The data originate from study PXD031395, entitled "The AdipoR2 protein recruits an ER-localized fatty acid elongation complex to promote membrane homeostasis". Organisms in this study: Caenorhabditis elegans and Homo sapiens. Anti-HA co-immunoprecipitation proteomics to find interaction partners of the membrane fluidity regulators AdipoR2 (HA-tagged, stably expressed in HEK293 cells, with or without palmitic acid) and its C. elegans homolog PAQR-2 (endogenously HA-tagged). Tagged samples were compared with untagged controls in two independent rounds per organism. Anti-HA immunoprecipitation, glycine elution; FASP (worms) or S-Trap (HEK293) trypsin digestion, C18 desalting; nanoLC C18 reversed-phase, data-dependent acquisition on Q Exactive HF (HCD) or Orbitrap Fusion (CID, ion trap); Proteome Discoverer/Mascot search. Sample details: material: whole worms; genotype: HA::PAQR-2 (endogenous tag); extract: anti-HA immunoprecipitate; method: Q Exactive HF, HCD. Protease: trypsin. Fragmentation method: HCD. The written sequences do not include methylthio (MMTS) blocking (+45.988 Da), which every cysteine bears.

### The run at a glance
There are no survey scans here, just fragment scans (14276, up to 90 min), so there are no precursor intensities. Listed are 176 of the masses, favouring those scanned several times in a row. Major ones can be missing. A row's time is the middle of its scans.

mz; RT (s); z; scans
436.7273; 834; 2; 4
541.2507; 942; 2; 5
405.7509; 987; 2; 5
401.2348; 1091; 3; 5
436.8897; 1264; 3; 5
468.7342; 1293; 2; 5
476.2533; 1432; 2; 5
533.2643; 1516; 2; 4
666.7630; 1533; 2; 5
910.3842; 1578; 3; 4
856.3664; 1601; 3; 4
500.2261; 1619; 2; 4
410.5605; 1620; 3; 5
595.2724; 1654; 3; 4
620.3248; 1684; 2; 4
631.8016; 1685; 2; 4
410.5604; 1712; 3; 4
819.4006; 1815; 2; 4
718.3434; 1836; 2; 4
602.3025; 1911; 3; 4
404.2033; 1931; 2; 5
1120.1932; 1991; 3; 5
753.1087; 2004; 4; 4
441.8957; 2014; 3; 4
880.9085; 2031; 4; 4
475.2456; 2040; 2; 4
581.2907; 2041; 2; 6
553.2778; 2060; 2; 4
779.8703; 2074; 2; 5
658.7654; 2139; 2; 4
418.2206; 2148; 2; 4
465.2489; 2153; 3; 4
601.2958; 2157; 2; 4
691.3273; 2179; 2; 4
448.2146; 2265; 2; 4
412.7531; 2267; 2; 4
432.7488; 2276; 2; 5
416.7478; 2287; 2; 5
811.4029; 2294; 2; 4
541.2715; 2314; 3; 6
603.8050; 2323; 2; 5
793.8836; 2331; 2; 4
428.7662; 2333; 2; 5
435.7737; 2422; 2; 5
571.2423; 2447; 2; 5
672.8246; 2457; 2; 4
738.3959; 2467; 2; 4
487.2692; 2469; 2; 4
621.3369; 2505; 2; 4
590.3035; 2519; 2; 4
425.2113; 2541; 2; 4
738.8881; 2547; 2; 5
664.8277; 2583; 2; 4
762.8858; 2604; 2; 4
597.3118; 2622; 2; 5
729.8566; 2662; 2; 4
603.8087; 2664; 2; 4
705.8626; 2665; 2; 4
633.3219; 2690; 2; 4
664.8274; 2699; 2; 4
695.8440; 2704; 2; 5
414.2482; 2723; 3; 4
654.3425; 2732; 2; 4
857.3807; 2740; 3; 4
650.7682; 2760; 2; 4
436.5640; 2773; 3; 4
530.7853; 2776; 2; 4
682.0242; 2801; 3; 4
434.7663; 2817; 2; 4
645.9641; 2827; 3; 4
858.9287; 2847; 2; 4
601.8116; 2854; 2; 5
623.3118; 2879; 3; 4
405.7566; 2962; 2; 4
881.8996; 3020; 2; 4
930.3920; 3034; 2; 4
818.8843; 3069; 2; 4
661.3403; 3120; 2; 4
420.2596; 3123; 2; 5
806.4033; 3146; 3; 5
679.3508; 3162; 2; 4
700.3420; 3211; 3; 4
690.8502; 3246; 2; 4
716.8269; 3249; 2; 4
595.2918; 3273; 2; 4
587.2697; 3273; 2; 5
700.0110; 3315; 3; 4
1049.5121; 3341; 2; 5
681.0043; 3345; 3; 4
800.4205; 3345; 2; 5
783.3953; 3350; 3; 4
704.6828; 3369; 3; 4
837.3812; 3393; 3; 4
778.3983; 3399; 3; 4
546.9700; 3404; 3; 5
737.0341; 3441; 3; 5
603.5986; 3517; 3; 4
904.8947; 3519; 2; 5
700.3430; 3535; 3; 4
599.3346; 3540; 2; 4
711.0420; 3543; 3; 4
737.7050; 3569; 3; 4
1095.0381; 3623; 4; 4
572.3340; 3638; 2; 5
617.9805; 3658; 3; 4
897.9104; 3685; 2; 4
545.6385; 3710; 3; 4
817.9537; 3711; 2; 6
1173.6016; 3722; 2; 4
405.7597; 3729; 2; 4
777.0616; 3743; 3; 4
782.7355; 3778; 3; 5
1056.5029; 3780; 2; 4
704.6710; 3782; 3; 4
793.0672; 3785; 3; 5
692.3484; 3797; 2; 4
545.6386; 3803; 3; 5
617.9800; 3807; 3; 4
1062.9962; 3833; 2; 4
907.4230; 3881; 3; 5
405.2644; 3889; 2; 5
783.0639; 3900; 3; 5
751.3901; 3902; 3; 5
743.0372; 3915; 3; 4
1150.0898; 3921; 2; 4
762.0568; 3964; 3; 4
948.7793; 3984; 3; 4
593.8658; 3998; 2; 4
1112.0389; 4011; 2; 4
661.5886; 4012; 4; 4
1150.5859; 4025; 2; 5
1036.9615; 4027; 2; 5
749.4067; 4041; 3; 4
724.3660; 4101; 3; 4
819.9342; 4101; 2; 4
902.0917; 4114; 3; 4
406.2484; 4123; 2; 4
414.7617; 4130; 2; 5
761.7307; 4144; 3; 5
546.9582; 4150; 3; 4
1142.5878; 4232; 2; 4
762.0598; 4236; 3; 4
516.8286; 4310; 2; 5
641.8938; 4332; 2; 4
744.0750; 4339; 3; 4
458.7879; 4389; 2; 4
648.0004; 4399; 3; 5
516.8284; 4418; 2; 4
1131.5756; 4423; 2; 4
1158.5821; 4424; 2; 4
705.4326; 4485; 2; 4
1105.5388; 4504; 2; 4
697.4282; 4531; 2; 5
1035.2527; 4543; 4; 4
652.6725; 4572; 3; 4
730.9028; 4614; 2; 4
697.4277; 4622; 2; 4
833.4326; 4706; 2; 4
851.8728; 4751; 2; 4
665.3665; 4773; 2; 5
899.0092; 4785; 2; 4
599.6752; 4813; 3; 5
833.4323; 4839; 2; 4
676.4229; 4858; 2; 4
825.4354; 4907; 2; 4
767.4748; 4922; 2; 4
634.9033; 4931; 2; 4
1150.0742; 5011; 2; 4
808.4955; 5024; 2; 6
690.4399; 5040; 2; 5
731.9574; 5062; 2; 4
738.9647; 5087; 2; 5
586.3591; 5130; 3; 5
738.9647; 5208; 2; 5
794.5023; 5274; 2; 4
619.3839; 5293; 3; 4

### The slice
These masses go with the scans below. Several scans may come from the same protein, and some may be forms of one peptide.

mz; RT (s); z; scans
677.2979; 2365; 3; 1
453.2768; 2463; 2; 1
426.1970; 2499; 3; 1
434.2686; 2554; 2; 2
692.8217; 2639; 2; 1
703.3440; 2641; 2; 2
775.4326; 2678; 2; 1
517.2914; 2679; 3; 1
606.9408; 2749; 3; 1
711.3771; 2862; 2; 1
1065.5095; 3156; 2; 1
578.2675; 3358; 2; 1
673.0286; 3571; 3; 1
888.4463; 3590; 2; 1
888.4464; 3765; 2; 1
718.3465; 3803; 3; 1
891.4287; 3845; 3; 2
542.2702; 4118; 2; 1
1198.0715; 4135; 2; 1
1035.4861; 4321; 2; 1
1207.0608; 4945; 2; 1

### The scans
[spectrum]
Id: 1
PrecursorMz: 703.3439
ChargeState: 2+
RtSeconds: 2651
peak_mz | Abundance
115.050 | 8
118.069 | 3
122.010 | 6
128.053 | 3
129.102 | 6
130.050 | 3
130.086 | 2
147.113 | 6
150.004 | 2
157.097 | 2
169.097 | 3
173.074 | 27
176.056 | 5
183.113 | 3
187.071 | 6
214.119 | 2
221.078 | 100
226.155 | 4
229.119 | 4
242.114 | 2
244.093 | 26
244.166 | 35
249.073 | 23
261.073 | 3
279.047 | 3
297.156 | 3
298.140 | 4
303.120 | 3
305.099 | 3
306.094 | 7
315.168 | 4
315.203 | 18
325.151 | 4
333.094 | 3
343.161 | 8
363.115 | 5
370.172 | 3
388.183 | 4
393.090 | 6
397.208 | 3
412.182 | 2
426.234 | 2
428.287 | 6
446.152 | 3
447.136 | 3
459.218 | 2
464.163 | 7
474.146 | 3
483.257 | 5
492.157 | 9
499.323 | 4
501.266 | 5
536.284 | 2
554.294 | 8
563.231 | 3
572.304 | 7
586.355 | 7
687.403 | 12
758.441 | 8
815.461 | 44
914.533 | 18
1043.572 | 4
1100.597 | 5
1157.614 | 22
Labelled peaks: y1 +K 147.11, y2 +P 244.17, y3 +A 315.20, y4 +L 428.29, y5 +A 499.32, y6 +S 586.36, y7 +T 687.40, y8 +A 758.44, y9 +G 815.46, y10 +V 914.53, y11 +E 1043.57, y12 +G 1100.60, y13 +G 1157.61, b2 +CV 249.07, b3 +G 306.09, b4 +G 363.12, b5 +E 492.16, y1-H2O 129.10, y1-NH3 130.09, y2-H2O 226.16, b5-H2O 474.15, a1 122.01, a2 221.08, a5 464.16, int(GG) 115.05, int(VG) 157.10, int(AP) 169.10, int(GE) 187.07, int(VGG) 214.12, int(EV) 229.12, int(GGE) 244.09, int(VGGE) 343.16
Sequence: CVGGEVGATSALAPK
Confidence: confident, 99%
Alternative assignments: nothing close

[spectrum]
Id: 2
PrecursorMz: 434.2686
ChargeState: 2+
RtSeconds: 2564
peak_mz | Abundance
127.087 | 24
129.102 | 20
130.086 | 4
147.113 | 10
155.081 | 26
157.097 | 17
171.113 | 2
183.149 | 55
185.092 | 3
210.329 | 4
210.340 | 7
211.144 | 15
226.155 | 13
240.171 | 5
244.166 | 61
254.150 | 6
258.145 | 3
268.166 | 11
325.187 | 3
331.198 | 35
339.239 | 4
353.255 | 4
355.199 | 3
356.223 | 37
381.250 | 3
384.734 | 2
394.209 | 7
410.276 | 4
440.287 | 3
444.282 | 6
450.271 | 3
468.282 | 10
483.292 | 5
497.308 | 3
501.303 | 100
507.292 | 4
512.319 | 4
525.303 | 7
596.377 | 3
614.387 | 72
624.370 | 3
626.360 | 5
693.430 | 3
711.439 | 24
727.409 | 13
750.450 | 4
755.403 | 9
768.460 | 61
Labelled peaks: y1 +K 147.11, y2 +P 244.17, y3 +S 331.20, y4 +L 444.28, y5 +G 501.30, y6 +L 614.39, y7 +P 711.44, y7(2+) 356.22, y8 +G 768.46, y8(2+) 384.73, b2 +VG 157.10, b3 +P 254.15, b7 624.37, y1-NH3 130.09, y5-H2O 483.29, y6-H2O 596.38, y7-H2O 693.43, y8-H2O 750.45, a2 129.10, a3 226.16, int(GP-CO) 127.09, int(GP) 155.08, int(LG) 171.11, int(PL-CO) 183.15, int(SP) 185.09, int(PL) 211.14, int(GLS) 258.15, int(GPL) 268.17, int(GPLG) 325.19, int(GLSP) 355.20, int(PLGL) 381.25, int(PLGLS) 468.28
Sequence: VGPLGLSPK
Confidence: confident, 99%
Alternative assignments: nothing close

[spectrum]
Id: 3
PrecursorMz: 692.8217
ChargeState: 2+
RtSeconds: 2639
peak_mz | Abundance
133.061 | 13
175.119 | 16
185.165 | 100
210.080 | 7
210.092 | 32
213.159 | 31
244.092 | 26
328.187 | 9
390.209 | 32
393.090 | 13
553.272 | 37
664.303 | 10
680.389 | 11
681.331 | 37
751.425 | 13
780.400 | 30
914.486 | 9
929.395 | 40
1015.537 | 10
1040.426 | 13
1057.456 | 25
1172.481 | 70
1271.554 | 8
Labelled peaks: y1 +R 175.12, y4 +GTG 390.21, y5 +Y 553.27, y6 +Q 681.33, y7 +V 780.40, y8 +C 929.40, y9 +Q 1057.46, y10 +D 1172.48, y11 +V 1271.55, b2 +IV 213.16, b3 +D 328.19, y6-NH3 664.30, y9-NH3 1040.43, a2 185.17, int(DQ) 244.09, int(DQC) 393.09
Sequence: IVDQCVQYGTGR
Confidence: confident, 99%
Alternative assignments: nothing close

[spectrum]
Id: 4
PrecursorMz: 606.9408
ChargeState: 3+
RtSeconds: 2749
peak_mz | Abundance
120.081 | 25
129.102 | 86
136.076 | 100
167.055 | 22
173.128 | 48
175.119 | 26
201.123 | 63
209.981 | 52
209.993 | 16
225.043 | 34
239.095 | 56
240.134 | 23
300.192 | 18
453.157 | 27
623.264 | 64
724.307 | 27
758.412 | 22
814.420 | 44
Labelled peaks: y1 +R 175.12, y3 +CE 453.16, y5 +GL 623.26, y6 +T 724.31, b2-H2O 240.13, imm Y 136.08
Sequence: EKIETDYGGTTGLCER via the M+1 peak
Confidence: probable, 90%
Alternative assignments: nothing close

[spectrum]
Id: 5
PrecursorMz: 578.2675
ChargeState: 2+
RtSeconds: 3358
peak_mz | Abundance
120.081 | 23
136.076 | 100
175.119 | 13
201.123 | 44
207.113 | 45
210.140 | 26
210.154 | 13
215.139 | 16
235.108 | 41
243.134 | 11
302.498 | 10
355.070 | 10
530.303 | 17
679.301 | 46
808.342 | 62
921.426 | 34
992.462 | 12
Labelled peaks: y1 +R 175.12, y5 530.30, y6 +C 679.30, y7 +E 808.34, y8 +I 921.43, y9 +A 992.46, b2 +YA 235.11, a2 207.11, int(IE-CO) 215.14, int(IE) 243.13, imm Y 136.08
Sequence: YAIECLNAGR
Confidence: confident, 99%
Alternative assignments: nothing close

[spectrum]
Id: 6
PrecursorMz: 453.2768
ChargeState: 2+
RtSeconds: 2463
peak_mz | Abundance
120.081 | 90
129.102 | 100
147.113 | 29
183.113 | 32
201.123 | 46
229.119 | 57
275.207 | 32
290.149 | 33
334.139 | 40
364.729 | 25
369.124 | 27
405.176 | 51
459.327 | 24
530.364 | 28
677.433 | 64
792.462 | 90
Labelled peaks: y1 +K 147.11, y2 +K 275.21, y4 +AL 459.33, y5 +A 530.36, y6 +F 677.43, y7 +D 792.46, b2 +ID 229.12, y1-H2O 129.10, a2 201.12, int(FAA) 290.15, int(DFA) 334.14, int(DFAA) 405.18, imm F 120.08
Sequence: IDFAALKK
Confidence: confident, 99%
Alternative assignments: nothing close

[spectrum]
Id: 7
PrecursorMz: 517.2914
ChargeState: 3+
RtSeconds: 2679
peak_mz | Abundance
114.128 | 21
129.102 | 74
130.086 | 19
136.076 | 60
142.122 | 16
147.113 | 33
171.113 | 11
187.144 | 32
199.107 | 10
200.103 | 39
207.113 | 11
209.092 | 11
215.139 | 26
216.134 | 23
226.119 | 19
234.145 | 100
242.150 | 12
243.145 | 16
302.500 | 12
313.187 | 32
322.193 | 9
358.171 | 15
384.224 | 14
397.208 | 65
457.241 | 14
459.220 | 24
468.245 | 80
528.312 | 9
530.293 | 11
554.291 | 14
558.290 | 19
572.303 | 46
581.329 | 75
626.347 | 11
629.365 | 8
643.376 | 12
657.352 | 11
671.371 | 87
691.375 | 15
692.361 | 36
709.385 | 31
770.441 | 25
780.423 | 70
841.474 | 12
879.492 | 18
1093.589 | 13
Labelled peaks: y1 +K 147.11, y2 +S 234.15, y3 +Y 397.21, y3(2+) 199.11, y4 +A 468.25, y5 +L 581.33, y6 +Q 709.39, y7 +A 780.42, y8 +V 879.49, y10 +DV 1093.59, b2 +IT 215.14, b5 +NKD 572.30, b6 +V 671.37, b7 +V 770.44, b8 +A 841.47, y1-H2O 129.10, y1-NH3 130.09, y2-H2O 216.13, y6-H2O 691.38, y6-NH3 692.36, b5-H2O 554.29, a2 187.14, a6 643.38, int(VA) 171.11, int(AQ) 200.10, int(QL) 242.15, int(NK) 243.15, int(AQL) 313.19, int(NKD) 358.17, int(AQLA) 384.22, int(NKDV) 457.24, int(TNKD) 459.22, imm Y 136.08
Sequence: ITNKDVVAQLAYSK
Confidence: confident, 99%
Alternative assignments: nothing close

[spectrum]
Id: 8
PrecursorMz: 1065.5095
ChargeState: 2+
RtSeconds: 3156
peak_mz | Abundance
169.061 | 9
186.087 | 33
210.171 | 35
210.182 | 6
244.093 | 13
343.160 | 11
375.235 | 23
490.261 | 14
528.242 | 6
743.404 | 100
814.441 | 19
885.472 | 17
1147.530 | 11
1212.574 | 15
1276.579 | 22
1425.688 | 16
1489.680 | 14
Labelled peaks: y3 +LSR 375.24, y4 +D 490.26, y7 +PGV 743.40, y8 +A 814.44, y9 +A 885.47, y11 +M[+15.9949]D 1147.53, y12 +E 1276.58, y14 +NV 1489.68, b2 +GQ 186.09, b6 528.24, y14-CH4SO 1425.69, b2-NH3 169.06, int(GGE) 244.09, int(NVE) 343.16
Sequence: GQVGGEINVEM[+15.9949]DAAPGVDLSR
Confidence: confident, 99%
Alternative assignments: nothing close

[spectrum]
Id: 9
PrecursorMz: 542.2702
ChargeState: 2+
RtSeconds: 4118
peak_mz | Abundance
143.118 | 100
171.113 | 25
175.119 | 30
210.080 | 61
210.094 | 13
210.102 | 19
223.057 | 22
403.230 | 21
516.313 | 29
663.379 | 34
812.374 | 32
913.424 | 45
Labelled peaks: y1 +R 175.12, y3 +VE 403.23, y4 +I 516.31, y5 +F 663.38, y6 +C 812.37, y7 +T 913.42, b2 +GI 171.11, a2 143.12
Sequence: GITCFIVER
Confidence: confident, 99%
Alternative assignments: nothing close

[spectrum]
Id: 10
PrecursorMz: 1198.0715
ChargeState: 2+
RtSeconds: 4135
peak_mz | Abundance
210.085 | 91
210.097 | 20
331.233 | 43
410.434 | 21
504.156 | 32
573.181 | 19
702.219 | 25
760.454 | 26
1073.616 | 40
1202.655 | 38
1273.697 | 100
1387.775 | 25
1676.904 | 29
Labelled peaks: y3 +ALK 331.23, y7 760.45, y10 +AEI 1073.62, y11 +E 1202.66, y12 +A 1273.70, b5 504.16, b6-H2O 573.18, b7-H2O 702.22
Sequence: TDGDDSETSTIAEAEITNTIALK
Confidence: probable, 90%
Alternative assignments: nothing close

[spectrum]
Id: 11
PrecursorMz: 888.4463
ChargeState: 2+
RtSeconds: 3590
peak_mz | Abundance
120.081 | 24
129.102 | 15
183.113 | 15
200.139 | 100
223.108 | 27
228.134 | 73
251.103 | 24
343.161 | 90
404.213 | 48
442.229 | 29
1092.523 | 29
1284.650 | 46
Labelled peaks: b2 +NI 228.13, b3 +D 343.16, b4 +V 442.23, y1-H2O 129.10, a2 200.14
Sequence: NIDVMKEAEEAAVEVK via the M+1 peak
Confidence: possible, 60%
Alternative assignments: nothing close

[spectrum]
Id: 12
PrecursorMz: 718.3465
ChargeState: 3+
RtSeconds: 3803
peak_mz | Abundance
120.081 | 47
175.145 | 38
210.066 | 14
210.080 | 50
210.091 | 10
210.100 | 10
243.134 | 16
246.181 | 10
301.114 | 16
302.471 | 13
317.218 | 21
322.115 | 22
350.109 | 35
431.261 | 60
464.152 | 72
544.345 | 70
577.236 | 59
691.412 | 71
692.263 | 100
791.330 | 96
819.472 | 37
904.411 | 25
Labelled peaks: no ion series assigned
Sequence: unassigned

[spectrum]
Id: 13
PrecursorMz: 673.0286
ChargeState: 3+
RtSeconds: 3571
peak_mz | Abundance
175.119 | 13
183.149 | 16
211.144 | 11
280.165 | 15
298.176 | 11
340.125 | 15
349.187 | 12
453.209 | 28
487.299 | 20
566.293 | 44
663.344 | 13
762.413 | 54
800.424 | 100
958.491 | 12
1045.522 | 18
Labelled peaks: y1 +R 175.12, y4 +QAI 487.30, y7 +PTD 800.42, y9 +SA 958.49, y10 +S 1045.52, b3 +SDH 340.13, b4 +L 453.21, b5 +I 566.29, b6 +P 663.34, b7 +V 762.41, int(IP-CO) 183.15, int(IP) 211.14, int(PLS-H2O) 280.17, int(PLS) 298.18
Sequence: SDHLIPVPLSSAPTDQAIR
Confidence: confident, 99%
Alternative assignments: nothing close

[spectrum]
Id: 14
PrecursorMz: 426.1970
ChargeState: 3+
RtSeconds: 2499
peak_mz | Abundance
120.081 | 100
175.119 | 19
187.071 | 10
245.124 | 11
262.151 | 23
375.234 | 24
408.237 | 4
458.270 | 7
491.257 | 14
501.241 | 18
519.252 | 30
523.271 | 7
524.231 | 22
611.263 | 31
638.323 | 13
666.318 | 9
Labelled peaks: y1 +R 175.12, y2 +S 262.15, y3 +L 375.23, y4 +C 524.23, y5 +S 611.26, b5 519.25, b6 +F 666.32, y2-NH3 245.12, b5-H2O 501.24, a5 491.26, a6 638.32, imm F 120.08
Sequence: RSTSSFSCLSR
Confidence: confident, 99%
Alternative assignments: nothing close

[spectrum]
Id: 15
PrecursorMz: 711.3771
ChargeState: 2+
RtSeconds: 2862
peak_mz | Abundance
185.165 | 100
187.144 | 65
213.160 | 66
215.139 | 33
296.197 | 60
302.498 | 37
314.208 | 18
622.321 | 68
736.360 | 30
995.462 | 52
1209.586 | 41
Labelled peaks: y5 622.32, y6 +N 736.36, y8 +MQ 995.46, y10 +TI 1209.59, b2 +IV 213.16, b3 +T 314.21, b3-H2O 296.20, a2 185.17, int(TI-CO) 187.14, int(TI) 215.14
Sequence: IVTIMQNPSQYK
Confidence: probable, 90%
Alternative assignments: nothing close

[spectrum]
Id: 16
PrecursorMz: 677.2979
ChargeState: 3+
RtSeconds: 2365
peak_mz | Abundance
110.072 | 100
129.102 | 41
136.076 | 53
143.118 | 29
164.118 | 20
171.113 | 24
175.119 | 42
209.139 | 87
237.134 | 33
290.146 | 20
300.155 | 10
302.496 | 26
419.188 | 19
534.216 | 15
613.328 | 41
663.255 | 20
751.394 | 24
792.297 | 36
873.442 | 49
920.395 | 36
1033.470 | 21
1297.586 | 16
Labelled peaks: y1 +R 175.12, y2 +D 290.15, y3 +E 419.19, y4 +D 534.22, y5 +E 663.26, y6 +E 792.30, y7 +K 920.40, y8 +L 1033.47, y10 +TY 1297.59, b2 +HV 237.13, a2 209.14, int(VA-CO) 143.12, int(VA) 171.11, imm H 110.07, imm Y 136.08
Sequence: HVADYM[+15.9949]TYLKEEDEDR
Confidence: confident, 99%
Alternative assignments: nothing close

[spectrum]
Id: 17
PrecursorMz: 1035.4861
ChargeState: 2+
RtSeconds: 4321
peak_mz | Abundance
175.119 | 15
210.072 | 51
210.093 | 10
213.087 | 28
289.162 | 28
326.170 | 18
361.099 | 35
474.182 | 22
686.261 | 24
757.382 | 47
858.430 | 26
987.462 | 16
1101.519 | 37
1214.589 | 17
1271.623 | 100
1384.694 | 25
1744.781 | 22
Labelled peaks: y1 +R 175.12, y2 +N 289.16, y6 757.38, y7 +T 858.43, y8 +E 987.46, y9 +N 1101.52, y10 +L 1214.59, y11 +G 1271.62, y12 +I 1384.69, y15 +PCN 1744.78, b3 +IPD 326.17, b6 +PCN 686.26, int(PD) 213.09, int(PCN) 361.10, int(PCNI) 474.18
Sequence: IPDPCNIGLNETPEIENR
Confidence: confident, 99%
Alternative assignments: nothing close

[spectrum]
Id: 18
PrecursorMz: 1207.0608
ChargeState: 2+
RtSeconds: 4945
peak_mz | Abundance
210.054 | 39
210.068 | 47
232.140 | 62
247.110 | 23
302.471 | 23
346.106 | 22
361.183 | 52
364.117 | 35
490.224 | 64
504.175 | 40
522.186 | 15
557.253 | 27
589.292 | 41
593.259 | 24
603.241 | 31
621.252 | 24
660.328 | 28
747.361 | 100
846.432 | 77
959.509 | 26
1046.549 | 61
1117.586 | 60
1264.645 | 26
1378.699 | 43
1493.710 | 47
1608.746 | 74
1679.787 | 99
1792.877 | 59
Labelled peaks: y2 +GR 232.14, y3 +E 361.18, y4 +E 490.22, y5 +V 589.29, y6 +A 660.33, y7 +S 747.36, y8 +V 846.43, y9 +I 959.51, y10 +S 1046.55, y11 +A 1117.59, y12 +F 1264.65, y13 +N 1378.70, y14 +D 1493.71, y15 +D 1608.75, y16 +A 1679.79, y17 +L 1792.88, b5 522.19, b6 +V 621.25, b5-H2O 504.18, b6-CH4SO 557.25, b6-H2O 603.24, a6 593.26, int(M[+15.9949]V) 247.11, int(SEM[+15.9949]-H2O) 346.11, int(SEM[+15.9949]) 364.12
Sequence: SASEM[+15.9949]VLADDNFASIVSAVEEGR
Confidence: confident, 99%
Alternative assignments: nothing close

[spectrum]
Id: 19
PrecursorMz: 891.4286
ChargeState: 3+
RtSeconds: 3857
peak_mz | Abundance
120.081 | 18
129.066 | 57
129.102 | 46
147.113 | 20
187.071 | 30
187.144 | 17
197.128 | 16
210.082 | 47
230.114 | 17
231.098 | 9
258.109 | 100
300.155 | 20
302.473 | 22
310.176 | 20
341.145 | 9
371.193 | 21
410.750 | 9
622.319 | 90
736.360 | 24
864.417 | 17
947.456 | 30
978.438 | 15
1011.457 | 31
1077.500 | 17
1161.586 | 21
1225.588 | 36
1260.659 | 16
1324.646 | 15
Labelled peaks: y1 +K 147.11, y2 +Y 310.18, y5 +PSQ 622.32, y6 +N 736.36, y7 +Q 864.42, y8 +M[+15.9949] 1011.46, y10 +TI 1225.59, y11 +V 1324.65, b2 +AG 129.07, b3 +E 258.11, b4 +L 371.19, y1-H2O 129.10, y8-CH4SO 947.46, y10-CH4SO 1161.59, y11-CH4SO 1260.66, a3 230.11, int(GE) 187.07, int(TE) 231.10, int(GEL) 300.16, imm F 120.08
Sequence: AGELTEEDFDKIVTIM[+15.9949]QNPSQYK
Confidence: confident, 99%
Alternative assignments: nothing close

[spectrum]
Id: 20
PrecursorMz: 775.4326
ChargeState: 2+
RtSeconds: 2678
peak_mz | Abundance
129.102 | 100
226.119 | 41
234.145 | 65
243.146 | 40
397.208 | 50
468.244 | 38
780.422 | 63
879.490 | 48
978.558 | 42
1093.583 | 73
Same neutral mass as scan 7, in a different charge state and at about the same time. Shared peaks include that scan's y2, y3, y4, y7, y8 and y10.
Labelled peaks: y2 +SK 234.15, y3 +Y 397.21, y4 +A 468.24, y7 +AQL 780.42, y8 +V 879.49, y9 +V 978.56, y10 +D 1093.58, y1-H2O 129.10, int(NK) 243.15
Sequence: ITNKDVVAQLAYSK
Confidence: confident, 99%
Alternative assignments: nothing close

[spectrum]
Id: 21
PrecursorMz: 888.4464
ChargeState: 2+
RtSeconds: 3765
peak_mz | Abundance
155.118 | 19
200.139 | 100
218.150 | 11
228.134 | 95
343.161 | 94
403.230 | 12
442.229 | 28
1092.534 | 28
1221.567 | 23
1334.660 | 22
Labelled peaks: b2 +NI 228.13, b3 +D 343.16, b4 +V 442.23, a2 200.14
Sequence: NIDVMKEAEEAAVEVK via the M+1 peak
Confidence: possible, 60%
Alternative assignments: nothing close

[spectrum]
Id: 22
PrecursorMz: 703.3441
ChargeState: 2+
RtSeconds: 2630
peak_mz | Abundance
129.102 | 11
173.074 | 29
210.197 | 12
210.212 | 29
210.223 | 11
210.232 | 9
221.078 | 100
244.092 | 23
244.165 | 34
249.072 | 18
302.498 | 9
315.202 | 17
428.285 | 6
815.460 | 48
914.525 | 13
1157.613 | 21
The same precursor as scan 1 and at about the same time. The peaks in common include scan 1's b2, y2, y3, y4, y9, y10 and y13.
Labelled peaks: y2 +PK 244.17, y3 +A 315.20, y4 +L 428.29, y9 815.46, y10 +V 914.53, y13 +GGE 1157.61, b2 +CV 249.07, y1-H2O 129.10, a2 221.08, int(GGE) 244.09
Sequence: CVGGEVGATSALAPK
Confidence: probable, 90%
Alternative assignments: nothing close

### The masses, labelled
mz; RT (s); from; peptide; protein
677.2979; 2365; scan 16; HVADYM[+15.9949]TYLKEEDEDR; rpl-5
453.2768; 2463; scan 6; IDFAALKK; atp-5
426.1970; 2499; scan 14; RSTSSFSCLSR; KRT2 of Homo sapiens (or a close relative), a contaminant
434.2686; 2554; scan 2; VGPLGLSPK; rpl-12
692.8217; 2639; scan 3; IVDQCVQYGTGR; sca-1
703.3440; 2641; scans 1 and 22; CVGGEVGATSALAPK; rpl-12
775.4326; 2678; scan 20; ITNKDVVAQLAYSK; rpl-5
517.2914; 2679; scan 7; ITNKDVVAQLAYSK; rpl-5
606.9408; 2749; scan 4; EKIETDYGGTTGLCER via the M+1 peak; mca-3
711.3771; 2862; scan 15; IVTIMQNPSQYK; rps-18
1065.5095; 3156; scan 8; GQVGGEINVEM[+15.9949]DAAPGVDLSR; KRT17 of Homo sapiens (or a close relative), a contaminant
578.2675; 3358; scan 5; YAIECLNAGR; acdh-1
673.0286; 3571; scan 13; SDHLIPVPLSSAPTDQAIR; mca-3
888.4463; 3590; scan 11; NIDVMKEAEEAAVEVK via the M+1 peak (uncertain); nol-56, if the peptide is right
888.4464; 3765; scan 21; NIDVMKEAEEAAVEVK via the M+1 peak (uncertain); nol-56, if the peptide is right
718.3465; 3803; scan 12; unlabelled; -
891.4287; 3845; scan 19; AGELTEEDFDKIVTIM[+15.9949]QNPSQYK; rps-18
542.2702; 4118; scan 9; GITCFIVER; acdh-1
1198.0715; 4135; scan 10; TDGDDSETSTIAEAEITNTIALK; pdi-1
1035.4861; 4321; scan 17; IPDPCNIGLNETPEIENR; atp-5
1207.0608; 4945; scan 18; SASEM[+15.9949]VLADDNFASIVSAVEEGR; sca-1

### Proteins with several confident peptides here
- Scans 1, 2 and 22: 2 peptides of Large ribosomal subunit protein uL11 (rpl-12, P61866, Caenorhabditis elegans). These scans cover residues 17-40 of its 165 residues.
- Scans 3 and 18: 2 peptides of Calcium-transporting ATPase (sca-1, G5EEK8, Caenorhabditis elegans). These scans cover residues 546-557 and 730-752 of its 1059 residues.
- Scans 4 and 13: 2 peptides of Calcium-transporting ATPase (mca-3, Q95XP6, Caenorhabditis elegans). These scans cover residues 24-39 and 1087-1105 of its 1160 residues.
- Scans 5 and 9: 2 peptides of Short/branched chain specific acyl-CoA dehydrogenase, mitochondrial (acdh-1, H2KZG6, Caenorhabditis elegans). These scans cover residues 222-230 and 276-285 of its 427 residues.
- Scans 6 and 17: 2 peptides of ATP synthase subunit d, mitochondrial (atp-5, Q17763, Caenorhabditis elegans). These scans cover residues 54-61 and 158-175 of its 191 residues.
- Scans 7, 16 and 20: 2 peptides of Large ribosomal subunit protein uL18 (rpl-5, P49405, Caenorhabditis elegans). These scans cover residues 55-68 and 202-217 of its 293 residues.
- Scans 15 and 19: 2 peptides of Small ribosomal subunit protein uS13 (rps-18, O18240, Caenorhabditis elegans). These scans cover residues 56-78 of its 154 residues.